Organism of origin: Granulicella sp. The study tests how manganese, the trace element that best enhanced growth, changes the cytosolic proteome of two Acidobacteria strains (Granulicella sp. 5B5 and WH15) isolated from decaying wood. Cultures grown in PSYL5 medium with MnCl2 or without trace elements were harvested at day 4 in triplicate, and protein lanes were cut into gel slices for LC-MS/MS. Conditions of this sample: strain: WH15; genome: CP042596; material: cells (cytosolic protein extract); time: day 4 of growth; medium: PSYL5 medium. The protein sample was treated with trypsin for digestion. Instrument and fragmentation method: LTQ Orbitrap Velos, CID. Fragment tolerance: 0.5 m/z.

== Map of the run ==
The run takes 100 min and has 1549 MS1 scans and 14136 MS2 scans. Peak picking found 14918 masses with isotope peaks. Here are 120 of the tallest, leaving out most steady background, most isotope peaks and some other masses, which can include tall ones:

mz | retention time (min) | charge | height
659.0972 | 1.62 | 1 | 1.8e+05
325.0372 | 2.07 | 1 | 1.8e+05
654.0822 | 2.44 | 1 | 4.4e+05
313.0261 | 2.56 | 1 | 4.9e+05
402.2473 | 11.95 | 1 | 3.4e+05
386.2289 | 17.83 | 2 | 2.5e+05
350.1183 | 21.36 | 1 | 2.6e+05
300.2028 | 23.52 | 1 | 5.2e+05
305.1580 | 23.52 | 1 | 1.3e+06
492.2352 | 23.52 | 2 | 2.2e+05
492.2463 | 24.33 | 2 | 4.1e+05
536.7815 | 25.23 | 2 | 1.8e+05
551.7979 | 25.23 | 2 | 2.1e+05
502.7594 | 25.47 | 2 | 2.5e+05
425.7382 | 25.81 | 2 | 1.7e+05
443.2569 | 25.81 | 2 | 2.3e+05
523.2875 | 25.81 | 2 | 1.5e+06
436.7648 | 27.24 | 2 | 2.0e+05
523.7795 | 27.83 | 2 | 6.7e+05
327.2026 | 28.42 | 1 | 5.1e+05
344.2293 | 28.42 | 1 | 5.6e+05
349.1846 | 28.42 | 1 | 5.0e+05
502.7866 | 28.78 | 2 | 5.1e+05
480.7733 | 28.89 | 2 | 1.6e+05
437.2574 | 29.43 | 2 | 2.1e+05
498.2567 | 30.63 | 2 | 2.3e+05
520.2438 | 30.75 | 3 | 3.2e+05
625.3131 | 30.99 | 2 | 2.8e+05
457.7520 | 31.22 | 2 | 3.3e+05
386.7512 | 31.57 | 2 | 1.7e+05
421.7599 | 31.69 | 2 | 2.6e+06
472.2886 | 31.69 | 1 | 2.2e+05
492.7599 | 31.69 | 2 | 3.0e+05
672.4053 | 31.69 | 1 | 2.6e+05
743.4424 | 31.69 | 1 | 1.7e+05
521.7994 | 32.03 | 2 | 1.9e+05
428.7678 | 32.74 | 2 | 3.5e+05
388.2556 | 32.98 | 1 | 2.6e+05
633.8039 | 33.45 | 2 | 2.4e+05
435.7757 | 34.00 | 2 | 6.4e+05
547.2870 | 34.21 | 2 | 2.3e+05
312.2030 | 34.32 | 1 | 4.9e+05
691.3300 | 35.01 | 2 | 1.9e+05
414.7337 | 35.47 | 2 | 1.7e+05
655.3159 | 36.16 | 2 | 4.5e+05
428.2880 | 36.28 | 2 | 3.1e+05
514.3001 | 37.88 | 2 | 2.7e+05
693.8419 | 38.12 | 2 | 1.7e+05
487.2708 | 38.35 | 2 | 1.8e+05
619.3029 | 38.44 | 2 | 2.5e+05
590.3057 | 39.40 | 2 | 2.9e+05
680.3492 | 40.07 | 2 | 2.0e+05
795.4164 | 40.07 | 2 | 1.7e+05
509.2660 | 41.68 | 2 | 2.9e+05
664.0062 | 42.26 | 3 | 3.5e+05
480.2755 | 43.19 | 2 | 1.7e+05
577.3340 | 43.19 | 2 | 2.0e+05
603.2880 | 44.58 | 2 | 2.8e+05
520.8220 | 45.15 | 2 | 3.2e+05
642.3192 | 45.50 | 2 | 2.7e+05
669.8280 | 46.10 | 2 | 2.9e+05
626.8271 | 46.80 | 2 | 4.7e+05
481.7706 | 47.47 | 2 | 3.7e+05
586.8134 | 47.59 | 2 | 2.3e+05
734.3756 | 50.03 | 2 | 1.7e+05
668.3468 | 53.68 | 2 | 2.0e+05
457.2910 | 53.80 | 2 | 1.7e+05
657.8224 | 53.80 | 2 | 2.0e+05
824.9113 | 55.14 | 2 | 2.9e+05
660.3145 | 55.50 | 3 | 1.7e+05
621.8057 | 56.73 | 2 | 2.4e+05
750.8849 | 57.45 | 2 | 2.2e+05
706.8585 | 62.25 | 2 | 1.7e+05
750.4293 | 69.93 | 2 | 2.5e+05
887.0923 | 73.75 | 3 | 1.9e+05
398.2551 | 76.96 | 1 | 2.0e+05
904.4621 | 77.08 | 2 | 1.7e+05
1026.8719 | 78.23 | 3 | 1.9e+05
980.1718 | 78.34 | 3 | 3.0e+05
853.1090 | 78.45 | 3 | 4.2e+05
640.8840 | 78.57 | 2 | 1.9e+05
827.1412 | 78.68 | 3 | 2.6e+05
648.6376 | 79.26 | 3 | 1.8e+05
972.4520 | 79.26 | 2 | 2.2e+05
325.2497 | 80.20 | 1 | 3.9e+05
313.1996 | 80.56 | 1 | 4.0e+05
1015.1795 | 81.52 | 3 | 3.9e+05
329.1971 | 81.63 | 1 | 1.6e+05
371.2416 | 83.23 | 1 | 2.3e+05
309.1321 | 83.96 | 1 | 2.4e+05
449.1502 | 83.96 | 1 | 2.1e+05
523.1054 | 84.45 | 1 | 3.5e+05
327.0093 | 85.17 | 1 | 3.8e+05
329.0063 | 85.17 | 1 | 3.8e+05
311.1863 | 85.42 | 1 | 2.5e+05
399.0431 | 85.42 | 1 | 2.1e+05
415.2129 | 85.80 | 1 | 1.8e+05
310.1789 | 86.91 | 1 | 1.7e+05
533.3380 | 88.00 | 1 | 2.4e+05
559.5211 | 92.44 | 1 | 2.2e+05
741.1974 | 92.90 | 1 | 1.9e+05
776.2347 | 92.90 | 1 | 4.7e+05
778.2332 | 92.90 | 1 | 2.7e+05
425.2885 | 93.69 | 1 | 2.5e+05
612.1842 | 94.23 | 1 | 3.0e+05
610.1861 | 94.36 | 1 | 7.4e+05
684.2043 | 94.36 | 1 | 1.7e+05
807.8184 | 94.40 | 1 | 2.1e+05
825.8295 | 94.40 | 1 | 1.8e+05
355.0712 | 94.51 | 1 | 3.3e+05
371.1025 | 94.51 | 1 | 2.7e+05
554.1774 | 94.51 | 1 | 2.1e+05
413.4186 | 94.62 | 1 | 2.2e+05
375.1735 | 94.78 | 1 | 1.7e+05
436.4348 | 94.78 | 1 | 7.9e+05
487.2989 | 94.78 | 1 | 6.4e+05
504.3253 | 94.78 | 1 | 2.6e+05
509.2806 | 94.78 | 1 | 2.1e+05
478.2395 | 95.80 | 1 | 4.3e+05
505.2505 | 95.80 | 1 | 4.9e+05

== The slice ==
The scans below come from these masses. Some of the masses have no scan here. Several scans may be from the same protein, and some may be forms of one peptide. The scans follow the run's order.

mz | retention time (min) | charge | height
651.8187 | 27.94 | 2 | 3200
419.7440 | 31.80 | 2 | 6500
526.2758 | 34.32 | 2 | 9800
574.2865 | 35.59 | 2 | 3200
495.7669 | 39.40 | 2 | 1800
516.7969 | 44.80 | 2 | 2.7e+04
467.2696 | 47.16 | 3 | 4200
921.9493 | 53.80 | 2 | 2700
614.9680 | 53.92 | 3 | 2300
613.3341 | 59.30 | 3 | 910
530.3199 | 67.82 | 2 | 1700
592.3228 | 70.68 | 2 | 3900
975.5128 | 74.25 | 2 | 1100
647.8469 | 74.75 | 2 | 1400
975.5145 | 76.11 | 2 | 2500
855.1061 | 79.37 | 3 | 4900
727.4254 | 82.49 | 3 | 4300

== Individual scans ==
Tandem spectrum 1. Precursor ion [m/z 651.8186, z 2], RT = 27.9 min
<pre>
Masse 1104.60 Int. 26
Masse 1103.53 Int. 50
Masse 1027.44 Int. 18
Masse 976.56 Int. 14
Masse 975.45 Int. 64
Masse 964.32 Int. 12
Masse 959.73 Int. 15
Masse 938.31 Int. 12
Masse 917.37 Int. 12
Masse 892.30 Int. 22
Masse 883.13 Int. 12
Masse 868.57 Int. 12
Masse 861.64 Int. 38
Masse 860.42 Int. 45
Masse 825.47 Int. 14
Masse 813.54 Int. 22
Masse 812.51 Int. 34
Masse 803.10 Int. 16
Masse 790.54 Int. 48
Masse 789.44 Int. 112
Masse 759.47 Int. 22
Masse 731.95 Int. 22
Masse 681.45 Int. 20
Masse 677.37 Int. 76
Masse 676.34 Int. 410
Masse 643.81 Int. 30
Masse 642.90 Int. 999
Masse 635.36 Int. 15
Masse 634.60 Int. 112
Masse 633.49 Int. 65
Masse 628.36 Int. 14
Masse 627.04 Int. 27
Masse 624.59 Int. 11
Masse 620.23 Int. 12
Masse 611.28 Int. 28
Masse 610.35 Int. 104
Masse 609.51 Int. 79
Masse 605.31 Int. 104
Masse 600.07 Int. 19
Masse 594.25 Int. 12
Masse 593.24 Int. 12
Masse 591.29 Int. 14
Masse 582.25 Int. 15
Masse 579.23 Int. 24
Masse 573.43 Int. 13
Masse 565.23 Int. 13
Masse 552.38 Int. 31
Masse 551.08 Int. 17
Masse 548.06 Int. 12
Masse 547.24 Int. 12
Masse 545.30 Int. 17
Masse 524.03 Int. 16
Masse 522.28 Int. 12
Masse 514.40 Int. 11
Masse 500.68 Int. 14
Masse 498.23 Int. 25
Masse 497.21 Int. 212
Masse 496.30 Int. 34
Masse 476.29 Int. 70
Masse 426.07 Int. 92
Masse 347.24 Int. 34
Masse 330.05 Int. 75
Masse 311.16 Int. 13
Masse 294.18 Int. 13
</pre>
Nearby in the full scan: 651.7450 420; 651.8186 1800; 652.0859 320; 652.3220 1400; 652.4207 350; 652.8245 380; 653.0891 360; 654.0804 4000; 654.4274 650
First choice: QAQDAIAEEATR
Probability: 0.99
Protein: Small ribosomal subunit protein uS2 (rpsB, A0A7W8E229, Granulicella aggregans)
Interpreted peaks:
y3: 347.24
y4: 476.29
y5: 605.31
y6: 676.34
y7: 789.44
y8: 860.42
y9: 975.45
y10: 1103.53
y10^2+: 552.38
b4-NH3: 426.07
b5-H2O: 496.30
b5-NH3: 497.21
b6-NH3: 610.35
precursor-H2O^2+: 642.90
b5-NH3 iso1: 498.23
b6-NH3 iso1: 611.28
y6 iso1: 677.37
y7 iso1: 790.54
y9 iso1: 976.56
y10 iso1: 1104.60

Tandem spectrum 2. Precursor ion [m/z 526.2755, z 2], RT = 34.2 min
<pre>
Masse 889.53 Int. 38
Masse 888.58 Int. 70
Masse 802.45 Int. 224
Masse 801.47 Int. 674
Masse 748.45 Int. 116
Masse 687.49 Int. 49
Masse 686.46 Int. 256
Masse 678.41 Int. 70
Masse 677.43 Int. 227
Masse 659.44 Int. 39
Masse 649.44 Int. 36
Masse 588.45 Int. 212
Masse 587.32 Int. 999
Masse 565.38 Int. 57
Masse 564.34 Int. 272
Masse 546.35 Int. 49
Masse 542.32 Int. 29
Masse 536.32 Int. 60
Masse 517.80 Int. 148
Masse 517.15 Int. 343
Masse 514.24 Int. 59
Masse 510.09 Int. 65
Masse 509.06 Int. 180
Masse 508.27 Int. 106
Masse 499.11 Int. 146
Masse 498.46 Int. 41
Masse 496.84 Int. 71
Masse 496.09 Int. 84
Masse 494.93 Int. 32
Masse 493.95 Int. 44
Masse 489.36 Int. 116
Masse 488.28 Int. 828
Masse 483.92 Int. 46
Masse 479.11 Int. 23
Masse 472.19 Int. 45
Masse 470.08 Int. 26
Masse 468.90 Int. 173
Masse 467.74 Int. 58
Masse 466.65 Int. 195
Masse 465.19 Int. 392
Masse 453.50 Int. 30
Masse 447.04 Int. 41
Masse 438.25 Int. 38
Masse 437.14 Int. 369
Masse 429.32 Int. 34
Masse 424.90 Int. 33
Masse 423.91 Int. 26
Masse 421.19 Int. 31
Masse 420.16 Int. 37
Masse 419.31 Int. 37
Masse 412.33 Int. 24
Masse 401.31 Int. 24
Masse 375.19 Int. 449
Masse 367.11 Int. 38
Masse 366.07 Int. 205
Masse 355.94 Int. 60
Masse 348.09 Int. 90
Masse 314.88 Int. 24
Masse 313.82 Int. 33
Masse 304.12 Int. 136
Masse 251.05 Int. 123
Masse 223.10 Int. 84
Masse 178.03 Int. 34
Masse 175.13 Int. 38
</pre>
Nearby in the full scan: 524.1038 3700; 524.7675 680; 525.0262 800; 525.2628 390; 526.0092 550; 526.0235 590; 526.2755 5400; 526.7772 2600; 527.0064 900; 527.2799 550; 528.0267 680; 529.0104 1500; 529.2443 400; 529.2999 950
First choice: YSDVVLAER
Probability: 0.99
Protein: Phosphoenolpyruvate carboxylase (ppc, A0A7W8E4C2, Granulicella aggregans)
Interpreted peaks:
y1: 175.13
y2: 304.12
y3: 375.19
y4: 488.28
y5: 587.32
y6: 686.46
y7: 801.47
y7^2+: 401.31
y8: 888.58
b2: 251.05
b3: 366.07
b4: 465.19
b5: 564.34
b6: 677.43
b7: 748.45
b3-H2O: 348.09
b5-H2O: 546.35
a2: 223.10
precursor-H2O^2+: 517.15
b3 iso1: 367.11
y4 iso1: 489.36
b5 iso1: 565.38
y5 iso1: 588.45
b6 iso1: 678.41
y6 iso1: 687.49
y7 iso1: 802.45
y8 iso1: 889.53

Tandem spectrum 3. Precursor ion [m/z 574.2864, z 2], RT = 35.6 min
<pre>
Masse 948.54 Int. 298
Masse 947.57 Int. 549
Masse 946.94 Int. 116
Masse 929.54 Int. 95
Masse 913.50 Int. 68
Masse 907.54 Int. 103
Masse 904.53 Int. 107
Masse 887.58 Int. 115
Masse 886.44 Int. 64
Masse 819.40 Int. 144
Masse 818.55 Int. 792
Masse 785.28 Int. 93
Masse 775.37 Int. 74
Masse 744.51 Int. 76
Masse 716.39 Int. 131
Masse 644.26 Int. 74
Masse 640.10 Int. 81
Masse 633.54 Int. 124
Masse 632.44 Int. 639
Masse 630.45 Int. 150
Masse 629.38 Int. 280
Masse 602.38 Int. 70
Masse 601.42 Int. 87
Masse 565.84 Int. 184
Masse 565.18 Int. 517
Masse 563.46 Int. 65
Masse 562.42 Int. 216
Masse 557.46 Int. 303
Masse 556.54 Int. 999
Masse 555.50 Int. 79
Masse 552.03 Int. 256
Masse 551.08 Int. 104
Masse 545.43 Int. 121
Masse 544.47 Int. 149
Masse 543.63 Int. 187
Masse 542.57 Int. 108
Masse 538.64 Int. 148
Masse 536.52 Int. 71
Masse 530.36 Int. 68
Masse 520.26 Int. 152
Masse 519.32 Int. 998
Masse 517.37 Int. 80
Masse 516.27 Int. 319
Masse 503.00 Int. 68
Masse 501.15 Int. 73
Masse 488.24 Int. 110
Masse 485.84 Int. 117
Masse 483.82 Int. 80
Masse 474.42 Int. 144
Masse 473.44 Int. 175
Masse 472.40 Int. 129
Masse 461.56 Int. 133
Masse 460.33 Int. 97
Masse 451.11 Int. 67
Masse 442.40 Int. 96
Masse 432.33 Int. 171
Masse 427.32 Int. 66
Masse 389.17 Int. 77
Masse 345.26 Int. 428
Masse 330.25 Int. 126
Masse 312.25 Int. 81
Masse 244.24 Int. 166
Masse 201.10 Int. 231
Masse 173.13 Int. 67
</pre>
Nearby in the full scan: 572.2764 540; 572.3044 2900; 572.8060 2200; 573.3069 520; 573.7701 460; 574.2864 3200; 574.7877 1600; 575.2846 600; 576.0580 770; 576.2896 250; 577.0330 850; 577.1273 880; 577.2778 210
First choice: AEEWISSTPK
Probability: 0.99
Protein: Glutamate--tRNA ligase (gltX, A0A4Q0SW57, Granulicella sibirica)
Interpreted peaks:
y2: 244.24
y3: 345.26
y4: 432.33
y5: 519.32
y6: 632.44
y7: 818.55
y8: 947.57
b2: 201.10
b3: 330.25
b4: 516.27
b5: 629.38
b6: 716.39
b8: 904.53
y8-H2O: 929.54
b3-H2O: 312.25
b8-H2O: 886.44
a2: 173.13
a4: 488.24
a7: 775.37
precursor-H2O^2+: 565.18
b4 iso1: 517.37
y5 iso1: 520.26
b5 iso1: 630.45
y6 iso1: 633.54
y7 iso1: 819.40
y8 iso1: 948.54

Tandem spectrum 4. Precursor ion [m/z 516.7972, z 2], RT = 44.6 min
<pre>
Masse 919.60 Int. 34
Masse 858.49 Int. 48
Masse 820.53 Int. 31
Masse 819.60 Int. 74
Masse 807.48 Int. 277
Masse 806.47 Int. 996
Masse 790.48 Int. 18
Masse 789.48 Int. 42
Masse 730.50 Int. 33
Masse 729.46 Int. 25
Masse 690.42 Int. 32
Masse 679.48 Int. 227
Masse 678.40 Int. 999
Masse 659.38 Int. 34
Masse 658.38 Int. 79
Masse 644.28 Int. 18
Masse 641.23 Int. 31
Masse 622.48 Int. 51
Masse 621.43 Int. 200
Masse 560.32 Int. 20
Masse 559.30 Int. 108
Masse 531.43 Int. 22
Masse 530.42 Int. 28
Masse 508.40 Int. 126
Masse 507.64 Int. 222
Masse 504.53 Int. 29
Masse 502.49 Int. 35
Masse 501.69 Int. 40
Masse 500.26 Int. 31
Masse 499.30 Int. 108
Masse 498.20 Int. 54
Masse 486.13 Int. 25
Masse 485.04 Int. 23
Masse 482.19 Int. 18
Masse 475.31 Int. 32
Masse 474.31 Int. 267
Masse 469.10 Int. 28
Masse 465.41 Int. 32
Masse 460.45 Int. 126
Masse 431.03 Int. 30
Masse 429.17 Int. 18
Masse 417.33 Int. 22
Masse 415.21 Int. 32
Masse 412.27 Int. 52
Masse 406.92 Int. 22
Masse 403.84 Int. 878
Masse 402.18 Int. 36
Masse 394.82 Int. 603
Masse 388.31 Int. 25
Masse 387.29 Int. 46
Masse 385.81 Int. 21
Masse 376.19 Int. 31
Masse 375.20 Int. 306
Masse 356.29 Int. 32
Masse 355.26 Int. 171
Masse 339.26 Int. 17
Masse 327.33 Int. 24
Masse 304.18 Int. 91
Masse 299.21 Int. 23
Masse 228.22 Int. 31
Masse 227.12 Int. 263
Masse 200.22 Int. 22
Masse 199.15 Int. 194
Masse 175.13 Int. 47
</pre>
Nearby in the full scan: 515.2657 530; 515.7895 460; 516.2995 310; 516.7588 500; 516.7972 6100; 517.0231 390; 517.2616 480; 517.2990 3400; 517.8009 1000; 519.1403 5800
First choice: LLQGFVAER
Probability: 0.99
Protein: Small ribosomal subunit protein bS18 (rpsR, A0A7W7ZCE0, Granulicella aggregans)
Interpreted peaks:
y1: 175.13
y2: 304.18
y3: 375.20
y4: 474.31
y5: 621.43
y6: 678.40
y7: 806.47
y7^2+: 403.84
y8: 919.60
y8^2+: 460.45
b2: 227.12
b3: 355.26
b4: 412.27
b5: 559.30
b6: 658.38
b7: 729.46
b8: 858.49
y7-NH3: 789.48
y7-H2O^2+: 394.82
a2: 199.15
a3: 327.33
precursor-H2O^2+: 507.64
b3 iso1: 356.29
y3 iso1: 376.19
y4 iso1: 475.31
b5 iso1: 560.32
y5 iso1: 622.48
b6 iso1: 659.38
y6 iso1: 679.48
y7-NH3 iso1: 790.48
y7 iso1: 807.48

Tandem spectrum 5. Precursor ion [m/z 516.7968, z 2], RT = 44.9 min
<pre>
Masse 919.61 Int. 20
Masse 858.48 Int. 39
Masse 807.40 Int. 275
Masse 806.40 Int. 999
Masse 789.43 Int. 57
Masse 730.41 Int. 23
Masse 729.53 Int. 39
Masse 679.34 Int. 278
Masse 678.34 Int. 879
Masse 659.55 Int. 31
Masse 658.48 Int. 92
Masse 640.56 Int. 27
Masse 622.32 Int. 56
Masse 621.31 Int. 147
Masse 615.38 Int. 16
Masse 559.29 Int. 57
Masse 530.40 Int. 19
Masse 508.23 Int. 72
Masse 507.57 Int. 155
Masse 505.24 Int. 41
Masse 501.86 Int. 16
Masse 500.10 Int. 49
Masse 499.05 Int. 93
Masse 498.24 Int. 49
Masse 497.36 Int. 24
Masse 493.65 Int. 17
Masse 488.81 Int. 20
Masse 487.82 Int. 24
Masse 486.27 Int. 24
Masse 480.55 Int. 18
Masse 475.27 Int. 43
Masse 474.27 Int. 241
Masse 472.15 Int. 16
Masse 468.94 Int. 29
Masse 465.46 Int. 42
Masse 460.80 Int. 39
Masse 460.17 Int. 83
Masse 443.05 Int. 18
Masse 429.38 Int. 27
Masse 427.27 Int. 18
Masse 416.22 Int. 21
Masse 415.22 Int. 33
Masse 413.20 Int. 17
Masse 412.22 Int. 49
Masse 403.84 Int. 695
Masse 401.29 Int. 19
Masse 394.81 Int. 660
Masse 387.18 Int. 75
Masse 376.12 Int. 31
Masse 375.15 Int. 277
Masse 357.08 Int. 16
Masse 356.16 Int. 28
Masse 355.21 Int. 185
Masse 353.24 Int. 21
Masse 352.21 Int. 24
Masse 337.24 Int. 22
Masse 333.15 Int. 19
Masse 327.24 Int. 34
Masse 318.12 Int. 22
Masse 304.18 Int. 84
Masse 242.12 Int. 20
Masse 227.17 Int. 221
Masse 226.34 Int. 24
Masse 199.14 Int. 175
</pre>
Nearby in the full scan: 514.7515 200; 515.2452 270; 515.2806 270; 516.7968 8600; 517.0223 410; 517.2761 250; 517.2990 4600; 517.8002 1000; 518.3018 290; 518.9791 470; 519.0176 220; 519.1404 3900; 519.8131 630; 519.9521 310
Same precursor as scan 4 and at about the same time. The peaks in common include that scan's y3, y4, y5, y6, y7, y7^2+, y8 and y8^2+.
First choice: LLQGFVAER
Probability: 0.99
Protein: Small ribosomal subunit protein bS18 (rpsR, A0A7W7ZCE0, Granulicella aggregans)
Interpreted peaks:
y2: 304.18
y3: 375.15
y4: 474.27
y5: 621.31
y6: 678.34
y7: 806.40
y7^2+: 403.84
y8: 919.61
y8^2+: 460.17
b2: 227.17
b3: 355.21
b4: 412.22
b5: 559.29
b6: 658.48
b7: 729.53
b8: 858.48
y7-NH3: 789.43
y7-H2O^2+: 394.81
b3-H2O: 337.24
a2: 199.14
a3: 327.24
precursor-H2O^2+: 507.57
b3 iso1: 356.16
y3 iso1: 376.12
b4 iso1: 413.20
y4 iso1: 475.27
y5 iso1: 622.32
b6 iso1: 659.55
y6 iso1: 679.34
b7 iso1: 730.41
y7 iso1: 807.40

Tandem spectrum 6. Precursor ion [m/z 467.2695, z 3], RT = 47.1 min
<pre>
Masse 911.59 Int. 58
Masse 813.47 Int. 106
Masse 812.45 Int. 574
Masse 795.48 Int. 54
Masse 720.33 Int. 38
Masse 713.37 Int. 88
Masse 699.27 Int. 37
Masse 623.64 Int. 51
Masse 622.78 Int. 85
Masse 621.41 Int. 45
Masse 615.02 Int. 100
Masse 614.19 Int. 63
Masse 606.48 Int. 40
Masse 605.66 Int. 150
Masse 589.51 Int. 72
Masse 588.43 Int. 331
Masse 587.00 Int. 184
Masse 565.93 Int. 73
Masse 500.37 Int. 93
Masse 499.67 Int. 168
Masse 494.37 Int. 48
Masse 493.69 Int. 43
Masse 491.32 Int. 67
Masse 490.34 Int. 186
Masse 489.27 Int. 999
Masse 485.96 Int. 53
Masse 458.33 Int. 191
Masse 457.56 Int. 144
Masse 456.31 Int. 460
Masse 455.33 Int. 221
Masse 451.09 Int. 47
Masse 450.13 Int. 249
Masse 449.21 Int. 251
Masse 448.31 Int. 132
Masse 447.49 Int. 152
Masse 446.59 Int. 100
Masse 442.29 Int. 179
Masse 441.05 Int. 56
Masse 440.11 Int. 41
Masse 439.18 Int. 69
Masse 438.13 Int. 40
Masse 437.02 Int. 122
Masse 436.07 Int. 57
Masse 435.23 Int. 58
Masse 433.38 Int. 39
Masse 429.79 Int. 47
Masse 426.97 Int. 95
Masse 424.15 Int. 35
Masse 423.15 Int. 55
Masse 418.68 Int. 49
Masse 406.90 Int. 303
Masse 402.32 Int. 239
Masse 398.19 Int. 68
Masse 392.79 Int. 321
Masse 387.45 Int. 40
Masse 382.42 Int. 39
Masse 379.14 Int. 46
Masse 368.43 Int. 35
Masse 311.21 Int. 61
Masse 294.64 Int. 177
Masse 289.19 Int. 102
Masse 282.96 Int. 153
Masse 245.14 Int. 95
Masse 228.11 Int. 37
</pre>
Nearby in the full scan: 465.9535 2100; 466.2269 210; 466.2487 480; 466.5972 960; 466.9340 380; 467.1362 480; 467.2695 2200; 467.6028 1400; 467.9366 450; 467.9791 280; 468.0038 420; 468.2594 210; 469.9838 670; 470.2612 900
First choice: LNLKDEVVSINR
Probability: 0.99
Protein: Small ribosomal subunit protein uS5 (rpsE, A0A7W7ZA19, Granulicella aggregans)
Interpreted peaks:
y2: 289.19
y3: 402.32
y4: 489.27
y4^2+: 245.14
y5: 588.43
y10^2+: 587.00
b2: 228.11
b6: 713.37
b7: 812.45
b7^2+: 406.90
b8: 911.59
b8^2+: 456.31
b9^2+: 499.67
b7-NH3: 795.48
b8-H2O^2+: 447.49
y4 iso1: 490.34
y5 iso1: 589.51
b7 iso1: 813.47

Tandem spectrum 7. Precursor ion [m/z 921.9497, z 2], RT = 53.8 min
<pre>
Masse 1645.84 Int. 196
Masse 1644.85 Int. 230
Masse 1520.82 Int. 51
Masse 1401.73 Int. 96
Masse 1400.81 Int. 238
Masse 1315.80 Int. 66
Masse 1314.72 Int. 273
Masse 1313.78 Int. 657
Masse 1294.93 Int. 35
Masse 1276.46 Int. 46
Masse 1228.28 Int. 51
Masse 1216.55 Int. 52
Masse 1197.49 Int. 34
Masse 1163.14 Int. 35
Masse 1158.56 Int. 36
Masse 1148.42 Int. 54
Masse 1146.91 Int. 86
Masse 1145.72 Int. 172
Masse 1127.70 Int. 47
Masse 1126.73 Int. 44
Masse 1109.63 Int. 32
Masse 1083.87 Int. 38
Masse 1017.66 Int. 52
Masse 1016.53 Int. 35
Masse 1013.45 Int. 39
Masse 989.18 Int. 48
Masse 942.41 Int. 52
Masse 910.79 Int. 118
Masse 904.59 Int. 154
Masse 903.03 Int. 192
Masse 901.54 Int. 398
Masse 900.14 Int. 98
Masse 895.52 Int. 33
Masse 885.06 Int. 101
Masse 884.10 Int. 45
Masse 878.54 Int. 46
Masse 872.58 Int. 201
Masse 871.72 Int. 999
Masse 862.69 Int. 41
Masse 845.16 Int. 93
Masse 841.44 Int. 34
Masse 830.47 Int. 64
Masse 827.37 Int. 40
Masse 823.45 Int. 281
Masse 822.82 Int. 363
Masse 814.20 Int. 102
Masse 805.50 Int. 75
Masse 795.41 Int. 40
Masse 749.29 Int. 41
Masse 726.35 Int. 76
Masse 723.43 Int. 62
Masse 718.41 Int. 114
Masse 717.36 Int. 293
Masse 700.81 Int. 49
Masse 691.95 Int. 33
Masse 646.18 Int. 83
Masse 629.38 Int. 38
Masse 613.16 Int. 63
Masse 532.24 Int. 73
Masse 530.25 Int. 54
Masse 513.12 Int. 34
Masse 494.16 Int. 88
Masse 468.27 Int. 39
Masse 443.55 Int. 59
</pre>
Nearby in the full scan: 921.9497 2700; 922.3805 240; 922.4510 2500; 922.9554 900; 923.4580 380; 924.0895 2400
First choice: TPPFSPAEDAIANEEVR
Probability: 0.99
Protein: Aspartate--tRNA(Asp/Asn) ligase (aspS, A0A4V1L6C2, Granulicella sibirica)
Interpreted peaks:
y4: 532.24
y5: 646.18
y6: 717.36
y7: 830.47
y8: 901.54
y9: 1016.53
y10: 1145.72
y11: 1216.55
y12: 1313.78
y13: 1400.81
y15: 1644.85
y15^2+: 822.82
y16^2+: 871.72
b5: 530.25
b8: 827.37
b9: 942.41
b10: 1013.45
b11: 1126.73
b12: 1197.49
y5-NH3: 629.38
y10-H2O: 1127.70
y15-H2O^2+: 814.20
y6 iso1: 718.41
y10 iso1: 1146.91
y12 iso1: 1314.72
y13 iso1: 1401.73
y15 iso1: 1645.84

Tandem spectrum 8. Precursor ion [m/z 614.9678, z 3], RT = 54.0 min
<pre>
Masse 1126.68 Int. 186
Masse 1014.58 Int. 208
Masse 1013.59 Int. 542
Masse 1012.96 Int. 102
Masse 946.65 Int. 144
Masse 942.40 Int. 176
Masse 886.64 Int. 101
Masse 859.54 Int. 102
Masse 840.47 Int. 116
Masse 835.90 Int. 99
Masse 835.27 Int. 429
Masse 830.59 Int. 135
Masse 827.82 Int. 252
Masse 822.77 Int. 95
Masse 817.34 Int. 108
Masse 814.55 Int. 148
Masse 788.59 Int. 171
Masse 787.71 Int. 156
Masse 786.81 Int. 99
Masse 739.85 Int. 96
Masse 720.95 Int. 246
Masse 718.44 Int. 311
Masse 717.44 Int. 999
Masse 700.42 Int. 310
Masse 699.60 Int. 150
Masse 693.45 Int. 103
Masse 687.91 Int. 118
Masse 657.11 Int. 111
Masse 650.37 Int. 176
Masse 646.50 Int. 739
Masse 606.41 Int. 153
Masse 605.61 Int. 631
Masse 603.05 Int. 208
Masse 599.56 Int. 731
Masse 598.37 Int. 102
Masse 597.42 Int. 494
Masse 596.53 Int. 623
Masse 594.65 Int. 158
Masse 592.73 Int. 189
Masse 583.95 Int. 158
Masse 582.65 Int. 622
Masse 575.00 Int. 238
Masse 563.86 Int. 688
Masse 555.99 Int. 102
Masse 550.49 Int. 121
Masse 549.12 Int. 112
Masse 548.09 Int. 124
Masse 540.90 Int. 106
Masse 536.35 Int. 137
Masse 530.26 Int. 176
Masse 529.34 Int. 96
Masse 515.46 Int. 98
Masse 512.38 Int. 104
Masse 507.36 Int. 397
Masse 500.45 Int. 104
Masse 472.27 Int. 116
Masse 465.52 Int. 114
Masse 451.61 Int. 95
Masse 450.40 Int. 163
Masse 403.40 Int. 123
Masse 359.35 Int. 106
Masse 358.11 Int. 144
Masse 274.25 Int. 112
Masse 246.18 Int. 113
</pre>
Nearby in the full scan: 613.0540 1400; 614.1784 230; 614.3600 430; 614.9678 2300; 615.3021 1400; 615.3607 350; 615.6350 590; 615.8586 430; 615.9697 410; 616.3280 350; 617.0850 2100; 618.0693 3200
The same neutral mass as scan 7, at another charge and at about the same time. Recurring here: that scan's b5, b9, b10, b11, y5, y6 and y7.
First choice: TPPFSPAEDAIANEEVR
Probability: 0.99
Protein: Aspartate--tRNA(Asp/Asn) ligase (aspS, A0A4V1L6C2, Granulicella sibirica)
Interpreted peaks:
y2: 274.25
y3: 403.40
y5: 646.50
y6: 717.44
y7: 830.59
b5: 530.26
b9: 942.40
b10: 1013.59
b10^2+: 507.36
b11: 1126.68
b11^2+: 563.86
b12^2+: 599.56
b14^2+: 720.95
b16^2+: 835.27
b5-H2O: 512.38
y6 iso1: 718.44
b10 iso1: 1014.58

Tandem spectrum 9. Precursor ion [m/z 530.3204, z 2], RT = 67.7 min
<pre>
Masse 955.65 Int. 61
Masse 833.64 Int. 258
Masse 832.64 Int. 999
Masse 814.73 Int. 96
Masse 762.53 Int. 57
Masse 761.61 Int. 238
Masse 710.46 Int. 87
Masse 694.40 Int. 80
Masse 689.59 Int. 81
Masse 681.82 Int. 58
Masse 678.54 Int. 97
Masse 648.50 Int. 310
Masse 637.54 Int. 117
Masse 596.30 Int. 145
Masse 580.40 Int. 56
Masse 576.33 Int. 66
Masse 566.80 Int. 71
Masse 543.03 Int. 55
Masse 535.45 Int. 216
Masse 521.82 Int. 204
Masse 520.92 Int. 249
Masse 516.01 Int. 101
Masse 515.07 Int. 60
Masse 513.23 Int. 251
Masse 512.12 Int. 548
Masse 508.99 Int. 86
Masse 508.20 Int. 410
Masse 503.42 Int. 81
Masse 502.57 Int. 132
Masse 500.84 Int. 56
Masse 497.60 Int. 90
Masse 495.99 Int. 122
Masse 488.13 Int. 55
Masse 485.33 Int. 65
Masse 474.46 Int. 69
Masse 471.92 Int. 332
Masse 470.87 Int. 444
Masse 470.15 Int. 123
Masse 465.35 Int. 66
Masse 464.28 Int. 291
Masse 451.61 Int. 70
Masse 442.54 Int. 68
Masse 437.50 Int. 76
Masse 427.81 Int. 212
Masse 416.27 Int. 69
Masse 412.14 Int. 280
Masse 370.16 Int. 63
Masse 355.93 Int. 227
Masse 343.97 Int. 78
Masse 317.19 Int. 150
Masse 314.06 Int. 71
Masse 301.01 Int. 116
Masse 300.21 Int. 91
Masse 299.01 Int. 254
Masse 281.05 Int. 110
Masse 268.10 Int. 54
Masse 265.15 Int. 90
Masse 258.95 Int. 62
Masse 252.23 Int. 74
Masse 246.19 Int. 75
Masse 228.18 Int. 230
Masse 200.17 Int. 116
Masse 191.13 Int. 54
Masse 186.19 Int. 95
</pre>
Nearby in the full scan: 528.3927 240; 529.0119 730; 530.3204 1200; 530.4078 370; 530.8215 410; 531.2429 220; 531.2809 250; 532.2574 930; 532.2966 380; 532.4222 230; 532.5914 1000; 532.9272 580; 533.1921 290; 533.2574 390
First choice: NIALLAFAAR
Probability: 0.99
Protein: Small ribosomal subunit protein bS18 (rpsR, A0A7W7ZCE0, Granulicella aggregans)
Interpreted peaks:
y2: 246.19
y3: 317.19
y4: 464.28
y5: 535.45
y5^2+: 268.10
y6: 648.50
y7: 761.61
y8: 832.64
b2: 228.18
b4: 412.14
b6: 596.30
b3-H2O: 281.05
a2: 200.17
y4 iso1: 465.35
y7 iso1: 762.53
y8 iso1: 833.64

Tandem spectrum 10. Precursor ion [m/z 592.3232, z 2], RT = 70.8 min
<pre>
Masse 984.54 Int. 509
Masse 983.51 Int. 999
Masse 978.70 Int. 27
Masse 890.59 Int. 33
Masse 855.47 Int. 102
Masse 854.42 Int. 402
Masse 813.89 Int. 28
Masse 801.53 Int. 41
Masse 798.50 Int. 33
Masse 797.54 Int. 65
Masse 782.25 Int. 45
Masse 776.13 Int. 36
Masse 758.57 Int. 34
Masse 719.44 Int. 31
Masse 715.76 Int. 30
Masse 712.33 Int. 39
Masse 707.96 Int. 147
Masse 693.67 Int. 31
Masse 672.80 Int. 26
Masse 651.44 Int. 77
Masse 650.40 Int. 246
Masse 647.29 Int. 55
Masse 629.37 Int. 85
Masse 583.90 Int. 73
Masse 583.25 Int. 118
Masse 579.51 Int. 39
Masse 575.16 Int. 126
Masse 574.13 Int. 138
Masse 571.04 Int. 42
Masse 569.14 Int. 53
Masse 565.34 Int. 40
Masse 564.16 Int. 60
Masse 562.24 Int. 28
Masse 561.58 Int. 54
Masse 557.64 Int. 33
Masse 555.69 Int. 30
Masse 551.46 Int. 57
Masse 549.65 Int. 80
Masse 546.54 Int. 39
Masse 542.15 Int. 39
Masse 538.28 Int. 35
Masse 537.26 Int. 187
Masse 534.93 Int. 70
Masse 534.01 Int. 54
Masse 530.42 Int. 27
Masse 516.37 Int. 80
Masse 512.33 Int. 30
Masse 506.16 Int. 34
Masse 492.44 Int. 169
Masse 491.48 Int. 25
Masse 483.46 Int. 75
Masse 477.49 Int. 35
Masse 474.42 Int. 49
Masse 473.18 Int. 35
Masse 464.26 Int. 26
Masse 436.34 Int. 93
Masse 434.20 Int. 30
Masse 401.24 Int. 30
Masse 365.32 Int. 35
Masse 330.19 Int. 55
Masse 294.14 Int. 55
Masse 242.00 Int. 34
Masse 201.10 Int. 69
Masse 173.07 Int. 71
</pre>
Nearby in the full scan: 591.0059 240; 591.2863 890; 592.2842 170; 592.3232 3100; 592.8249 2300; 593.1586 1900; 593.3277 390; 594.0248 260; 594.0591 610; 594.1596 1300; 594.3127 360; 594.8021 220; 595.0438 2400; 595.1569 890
First choice: TVEGFLTAAFK
Probability: 0.99
Protein: Aspartate--tRNA(Asp/Asn) ligase (aspS, A0A4V1L6C2, Granulicella sibirica)
Interpreted peaks:
y2: 294.14
y3: 365.32
y4: 436.34
y5: 537.26
y6: 650.40
y8: 854.42
y9: 983.51
y9^2+: 492.44
b2: 201.10
b3: 330.19
b6: 647.29
b9: 890.59
b5-H2O: 516.37
b6-H2O: 629.37
a2: 173.07
precursor-H2O^2+: 583.25
y5 iso1: 538.28
y6 iso1: 651.44
y8 iso1: 855.47
y9 iso1: 984.54

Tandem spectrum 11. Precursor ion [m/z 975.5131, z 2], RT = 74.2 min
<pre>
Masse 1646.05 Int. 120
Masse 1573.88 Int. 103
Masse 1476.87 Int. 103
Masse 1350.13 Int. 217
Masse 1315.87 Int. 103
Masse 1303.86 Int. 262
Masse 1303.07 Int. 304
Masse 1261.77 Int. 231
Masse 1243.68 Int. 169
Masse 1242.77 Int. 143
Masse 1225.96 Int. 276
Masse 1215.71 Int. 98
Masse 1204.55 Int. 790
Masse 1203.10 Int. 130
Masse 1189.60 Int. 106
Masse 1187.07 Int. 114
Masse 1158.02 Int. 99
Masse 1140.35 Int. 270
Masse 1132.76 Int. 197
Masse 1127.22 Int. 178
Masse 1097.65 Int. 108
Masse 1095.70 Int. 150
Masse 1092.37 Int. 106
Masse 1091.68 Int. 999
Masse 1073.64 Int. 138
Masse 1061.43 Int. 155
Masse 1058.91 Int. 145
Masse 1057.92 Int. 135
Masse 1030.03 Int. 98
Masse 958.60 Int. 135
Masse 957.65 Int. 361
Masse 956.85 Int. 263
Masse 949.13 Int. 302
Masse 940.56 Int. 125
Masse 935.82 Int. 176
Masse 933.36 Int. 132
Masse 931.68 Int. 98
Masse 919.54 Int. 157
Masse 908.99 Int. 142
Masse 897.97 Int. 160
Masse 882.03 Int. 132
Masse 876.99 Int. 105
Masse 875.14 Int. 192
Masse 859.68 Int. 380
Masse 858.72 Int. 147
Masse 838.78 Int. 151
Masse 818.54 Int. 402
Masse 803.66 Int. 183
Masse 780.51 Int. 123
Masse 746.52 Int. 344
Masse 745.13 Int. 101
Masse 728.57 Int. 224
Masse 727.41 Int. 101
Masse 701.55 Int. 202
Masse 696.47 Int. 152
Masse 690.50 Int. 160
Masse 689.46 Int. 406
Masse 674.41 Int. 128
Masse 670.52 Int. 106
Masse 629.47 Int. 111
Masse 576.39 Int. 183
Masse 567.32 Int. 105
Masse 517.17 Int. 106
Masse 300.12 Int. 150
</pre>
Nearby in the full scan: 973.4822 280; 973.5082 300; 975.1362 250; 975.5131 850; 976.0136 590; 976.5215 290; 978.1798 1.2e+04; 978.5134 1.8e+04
First choice: ALAYDIVLN[+0.9840]GTELGSGSIR
Probability: 0.90
Protein: Aspartate--tRNA(Asp/Asn) ligase (aspS, A0A4V1L6C2, Granulicella sibirica)
Interpreted peaks:
y6: 576.39
y7: 689.46
y8: 818.54
y9: 919.54
y11: 1091.68
y12: 1204.55
b7: 746.52
b8: 859.68
b11: 1132.76
b12: 1261.77
y11-H2O: 1073.64
b6-H2O: 629.47
b7-H2O: 728.57
b9-NH3: 957.65
b12-H2O: 1243.68
y7 iso1: 690.50

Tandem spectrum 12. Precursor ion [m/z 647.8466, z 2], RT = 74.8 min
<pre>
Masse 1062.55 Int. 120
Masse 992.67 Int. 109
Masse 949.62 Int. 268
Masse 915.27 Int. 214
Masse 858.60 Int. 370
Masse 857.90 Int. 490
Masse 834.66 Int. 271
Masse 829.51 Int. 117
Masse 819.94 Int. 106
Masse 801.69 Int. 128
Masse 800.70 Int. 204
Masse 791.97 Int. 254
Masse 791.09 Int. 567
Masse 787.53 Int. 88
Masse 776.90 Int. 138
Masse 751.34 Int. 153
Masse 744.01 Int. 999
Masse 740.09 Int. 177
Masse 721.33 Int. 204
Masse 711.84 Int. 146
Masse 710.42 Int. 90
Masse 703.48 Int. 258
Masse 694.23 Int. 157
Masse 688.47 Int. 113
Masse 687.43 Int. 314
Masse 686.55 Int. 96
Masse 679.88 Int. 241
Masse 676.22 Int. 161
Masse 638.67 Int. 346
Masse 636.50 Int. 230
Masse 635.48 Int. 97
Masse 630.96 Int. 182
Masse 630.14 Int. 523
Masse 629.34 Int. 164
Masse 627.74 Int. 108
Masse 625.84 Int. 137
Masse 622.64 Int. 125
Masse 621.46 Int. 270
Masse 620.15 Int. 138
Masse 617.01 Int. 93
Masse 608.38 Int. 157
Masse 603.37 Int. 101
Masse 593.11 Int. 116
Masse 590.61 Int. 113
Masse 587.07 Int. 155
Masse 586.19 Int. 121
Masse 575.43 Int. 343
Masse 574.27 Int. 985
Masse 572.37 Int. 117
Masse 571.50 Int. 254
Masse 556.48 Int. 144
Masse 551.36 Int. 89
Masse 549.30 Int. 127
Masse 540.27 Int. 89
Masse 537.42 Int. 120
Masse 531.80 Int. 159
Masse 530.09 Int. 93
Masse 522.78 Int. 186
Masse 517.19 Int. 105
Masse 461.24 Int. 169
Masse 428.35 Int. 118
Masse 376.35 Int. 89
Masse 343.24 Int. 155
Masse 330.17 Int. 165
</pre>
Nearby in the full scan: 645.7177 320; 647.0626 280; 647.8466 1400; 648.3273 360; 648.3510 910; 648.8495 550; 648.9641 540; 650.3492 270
First choice: MTLDFLGTLQR
Probability: 0.99
Protein: Aspartate--tRNA(Asp/Asn) ligase (aspS, A0A4V1L6C2, Granulicella sibirica)
Interpreted peaks:
y4: 517.19
y5: 574.27
y6: 687.43
y7: 834.66
y8: 949.62
y9: 1062.55
b4: 461.24
b5: 608.38
b6: 721.33
b9: 992.67
precursor-H2O^2+: 638.67
y5 iso1: 575.43
y6 iso1: 688.47

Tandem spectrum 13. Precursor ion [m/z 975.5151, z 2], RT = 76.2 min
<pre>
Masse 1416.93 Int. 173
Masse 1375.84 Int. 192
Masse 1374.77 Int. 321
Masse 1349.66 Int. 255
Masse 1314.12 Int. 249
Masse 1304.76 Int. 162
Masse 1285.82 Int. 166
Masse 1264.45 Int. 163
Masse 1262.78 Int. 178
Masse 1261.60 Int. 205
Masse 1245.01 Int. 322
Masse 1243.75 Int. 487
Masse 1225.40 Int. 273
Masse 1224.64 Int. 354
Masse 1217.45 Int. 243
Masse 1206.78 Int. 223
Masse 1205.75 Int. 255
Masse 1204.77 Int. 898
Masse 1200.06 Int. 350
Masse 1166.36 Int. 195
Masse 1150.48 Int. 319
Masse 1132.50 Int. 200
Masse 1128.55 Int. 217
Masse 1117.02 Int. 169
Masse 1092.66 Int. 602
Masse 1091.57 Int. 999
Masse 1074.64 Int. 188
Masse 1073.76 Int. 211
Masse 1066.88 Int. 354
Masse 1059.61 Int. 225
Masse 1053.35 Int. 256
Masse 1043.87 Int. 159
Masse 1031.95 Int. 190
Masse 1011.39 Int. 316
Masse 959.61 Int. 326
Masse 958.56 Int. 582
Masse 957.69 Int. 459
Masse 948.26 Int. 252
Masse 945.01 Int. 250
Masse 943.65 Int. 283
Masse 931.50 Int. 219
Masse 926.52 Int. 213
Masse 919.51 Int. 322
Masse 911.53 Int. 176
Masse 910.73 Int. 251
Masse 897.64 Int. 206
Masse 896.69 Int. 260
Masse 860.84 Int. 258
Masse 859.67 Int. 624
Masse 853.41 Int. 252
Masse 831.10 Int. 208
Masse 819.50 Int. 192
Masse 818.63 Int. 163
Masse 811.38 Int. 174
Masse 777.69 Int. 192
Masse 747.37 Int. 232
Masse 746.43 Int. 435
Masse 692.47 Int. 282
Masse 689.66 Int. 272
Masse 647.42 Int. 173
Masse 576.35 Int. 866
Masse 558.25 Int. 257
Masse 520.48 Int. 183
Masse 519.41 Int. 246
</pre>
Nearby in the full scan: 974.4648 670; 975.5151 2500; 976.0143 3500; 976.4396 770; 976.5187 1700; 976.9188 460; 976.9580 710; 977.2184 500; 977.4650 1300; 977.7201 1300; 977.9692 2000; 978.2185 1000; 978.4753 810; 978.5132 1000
Same precursor as scan 11, but 2 min later. Shared peaks include that scan's b8, b11, b12, y6, y8, y9, y11 and y12.
First choice: ALAYDIVLN[+0.9840]GTELGSGSIR
Probability: 0.98
Protein: Aspartate--tRNA(Asp/Asn) ligase (aspS, A0A4V1L6C2, Granulicella sibirica)
Interpreted peaks:
y5: 519.41
y6: 576.35
y8: 818.63
y9: 919.51
y11: 1091.57
y12: 1204.77
y14: 1416.93
b6: 647.42
b7: 746.43
b8: 859.67
b11: 1132.50
b12: 1261.60
b13: 1374.77
b7 iso1: 747.37
b8 iso1: 860.84
y11 iso1: 1092.66
y12 iso1: 1205.75
b12 iso1: 1262.78
b13 iso1: 1375.84

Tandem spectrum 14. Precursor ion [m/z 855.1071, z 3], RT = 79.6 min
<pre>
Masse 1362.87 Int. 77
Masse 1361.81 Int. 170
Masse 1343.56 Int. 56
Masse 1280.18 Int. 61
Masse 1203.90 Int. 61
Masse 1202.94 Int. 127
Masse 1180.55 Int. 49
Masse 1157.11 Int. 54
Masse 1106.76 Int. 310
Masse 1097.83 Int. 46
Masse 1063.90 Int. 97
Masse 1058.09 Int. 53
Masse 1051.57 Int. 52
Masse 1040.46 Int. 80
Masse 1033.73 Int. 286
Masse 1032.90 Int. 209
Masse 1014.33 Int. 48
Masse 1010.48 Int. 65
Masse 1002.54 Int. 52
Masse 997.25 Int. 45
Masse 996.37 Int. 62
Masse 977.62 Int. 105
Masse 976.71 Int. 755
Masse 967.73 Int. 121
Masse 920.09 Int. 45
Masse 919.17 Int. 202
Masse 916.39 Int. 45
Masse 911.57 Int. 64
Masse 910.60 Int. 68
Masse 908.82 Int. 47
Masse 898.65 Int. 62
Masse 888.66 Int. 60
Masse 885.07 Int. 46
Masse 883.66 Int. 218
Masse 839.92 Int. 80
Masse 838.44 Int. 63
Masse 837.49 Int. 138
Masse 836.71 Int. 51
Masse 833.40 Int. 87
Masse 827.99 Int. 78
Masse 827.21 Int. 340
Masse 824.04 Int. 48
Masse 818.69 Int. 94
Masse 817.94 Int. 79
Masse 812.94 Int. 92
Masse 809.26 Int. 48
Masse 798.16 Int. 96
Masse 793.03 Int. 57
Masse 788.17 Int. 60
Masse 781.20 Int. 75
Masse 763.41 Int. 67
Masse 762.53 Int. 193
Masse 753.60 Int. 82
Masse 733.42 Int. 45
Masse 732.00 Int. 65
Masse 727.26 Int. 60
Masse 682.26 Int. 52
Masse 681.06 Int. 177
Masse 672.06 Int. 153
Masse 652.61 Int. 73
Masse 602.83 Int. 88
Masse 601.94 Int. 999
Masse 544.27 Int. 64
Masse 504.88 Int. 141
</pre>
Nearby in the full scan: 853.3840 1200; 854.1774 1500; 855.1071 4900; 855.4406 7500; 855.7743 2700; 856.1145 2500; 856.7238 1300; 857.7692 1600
First choice: FGFFLDALEYGTPPHGGIALGIDR
Probability: 0.80
Lower-ranked matches: FGFFLDALEYGTPPHGGIALGLDR (confidence 0.20)
Leucine and isoleucine cannot be told apart here.
Protein: Aspartate--tRNA(Asp/Asn) ligase (aspS, A0A4V1L6C2, Granulicella sibirica)
Interpreted peaks under the best match:
y10^2+: 504.88
y12: 1202.94
y12^2+: 601.94
y13^2+: 652.61
y14^2+: 681.06
y15^2+: 762.53
y16^2+: 827.21
y17^2+: 883.66
y18^2+: 919.17
y19^2+: 976.71
y20^2+: 1032.90
y21^2+: 1106.76
b6: 727.26
b9: 1040.46
b12: 1361.81
y14-H2O^2+: 672.06
y15-H2O^2+: 753.60
y19-H2O^2+: 967.73
y12 iso1: 1203.90
b12 iso1: 1362.87

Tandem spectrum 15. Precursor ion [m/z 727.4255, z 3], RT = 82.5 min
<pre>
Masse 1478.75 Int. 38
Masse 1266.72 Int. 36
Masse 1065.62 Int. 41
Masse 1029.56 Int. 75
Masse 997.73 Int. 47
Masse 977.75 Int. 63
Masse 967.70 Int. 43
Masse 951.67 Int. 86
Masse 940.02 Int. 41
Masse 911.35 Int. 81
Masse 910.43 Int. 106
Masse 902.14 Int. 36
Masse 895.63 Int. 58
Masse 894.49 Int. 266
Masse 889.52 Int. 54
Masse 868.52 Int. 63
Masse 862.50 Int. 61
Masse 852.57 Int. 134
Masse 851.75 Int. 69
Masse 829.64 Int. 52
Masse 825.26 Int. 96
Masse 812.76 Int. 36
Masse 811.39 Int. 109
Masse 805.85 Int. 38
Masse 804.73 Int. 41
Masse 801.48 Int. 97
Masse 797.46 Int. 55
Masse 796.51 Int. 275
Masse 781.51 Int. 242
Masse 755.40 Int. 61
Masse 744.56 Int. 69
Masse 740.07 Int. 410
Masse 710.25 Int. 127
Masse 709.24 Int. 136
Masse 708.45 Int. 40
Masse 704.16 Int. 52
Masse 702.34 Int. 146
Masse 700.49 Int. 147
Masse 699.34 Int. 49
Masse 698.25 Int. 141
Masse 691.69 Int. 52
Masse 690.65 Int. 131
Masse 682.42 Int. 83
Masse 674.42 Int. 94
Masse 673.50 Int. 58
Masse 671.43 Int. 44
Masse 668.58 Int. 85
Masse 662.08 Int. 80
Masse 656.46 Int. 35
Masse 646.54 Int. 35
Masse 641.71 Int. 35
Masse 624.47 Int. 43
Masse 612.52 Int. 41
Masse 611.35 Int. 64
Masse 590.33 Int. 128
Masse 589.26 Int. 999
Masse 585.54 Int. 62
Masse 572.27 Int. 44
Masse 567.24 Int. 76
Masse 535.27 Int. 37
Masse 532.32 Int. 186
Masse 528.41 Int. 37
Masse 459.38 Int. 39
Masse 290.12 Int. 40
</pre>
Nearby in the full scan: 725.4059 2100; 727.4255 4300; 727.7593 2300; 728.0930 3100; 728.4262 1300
First choice: LLADVVAVIGSIDIVLGEIDR
Probability: 0.99
Protein: NADH-quinone oxidoreductase subunit D (nuoD, A0A4Q0T0K5, Granulicella sibirica)
Interpreted peaks:
y2: 290.12
y4: 532.32
y5: 589.26
y6: 702.34
y7: 801.48
y9: 1029.56
y13^2+: 700.49
y19^2+: 977.75
b6: 611.35
b7: 682.42
b8: 781.51
b9: 894.49
b10: 951.67
b13: 1266.72
b14^2+: 690.65
b15: 1478.75
b15^2+: 740.07
b16^2+: 796.51
b17^2+: 825.26
b18^2+: 889.52
y5 iso1: 590.33
b9 iso1: 895.63

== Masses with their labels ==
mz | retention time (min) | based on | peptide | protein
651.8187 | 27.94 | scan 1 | QAQDAIAEEATR | rpsB
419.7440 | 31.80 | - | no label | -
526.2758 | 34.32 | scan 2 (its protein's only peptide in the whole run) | YSDVVLAER | ppc (rests on one peptide)
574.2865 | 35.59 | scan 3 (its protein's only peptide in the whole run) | AEEWISSTPK | gltX (rests on one peptide)
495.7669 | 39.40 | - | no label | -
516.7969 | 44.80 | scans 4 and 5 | LLQGFVAER | rpsR
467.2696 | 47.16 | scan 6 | LNLKDEVVSINR | rpsE
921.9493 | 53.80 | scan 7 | TPPFSPAEDAIANEEVR | aspS
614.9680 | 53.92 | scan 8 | TPPFSPAEDAIANEEVR | aspS
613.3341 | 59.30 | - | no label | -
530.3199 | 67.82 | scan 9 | NIALLAFAAR | rpsR
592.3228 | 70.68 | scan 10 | TVEGFLTAAFK | aspS
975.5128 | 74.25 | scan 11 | ALAYDIVLN[+0.9840]GTELGSGSIR | aspS
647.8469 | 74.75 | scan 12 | MTLDFLGTLQR | aspS
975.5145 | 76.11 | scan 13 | ALAYDIVLN[+0.9840]GTELGSGSIR | aspS
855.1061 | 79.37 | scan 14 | FGFFLDALEYGTPPHGGIALGIDR (I or L uncertain) | aspS
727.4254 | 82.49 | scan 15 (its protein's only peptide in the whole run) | LLADVVAVIGSIDIVLGEIDR | nuoD (rests on one peptide)

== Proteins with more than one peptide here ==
- Scans 4, 5 and 9: 2 peptides of Small ribosomal subunit protein bS18 (rpsR, A0A7W7ZCE0, Granulicella aggregans). These scans cover residues 75-83 and 111-120 of its 121 residues.
- Scans 7, 8, 10, 11, 12, 13 and 14: 5 peptides of Aspartate--tRNA(Asp/Asn) ligase (aspS, A0A4V1L6C2, Granulicella sibirica). These scans cover residues 1-11, 117-133, 259-269, 501-519 and 544-567 of its 617 residues.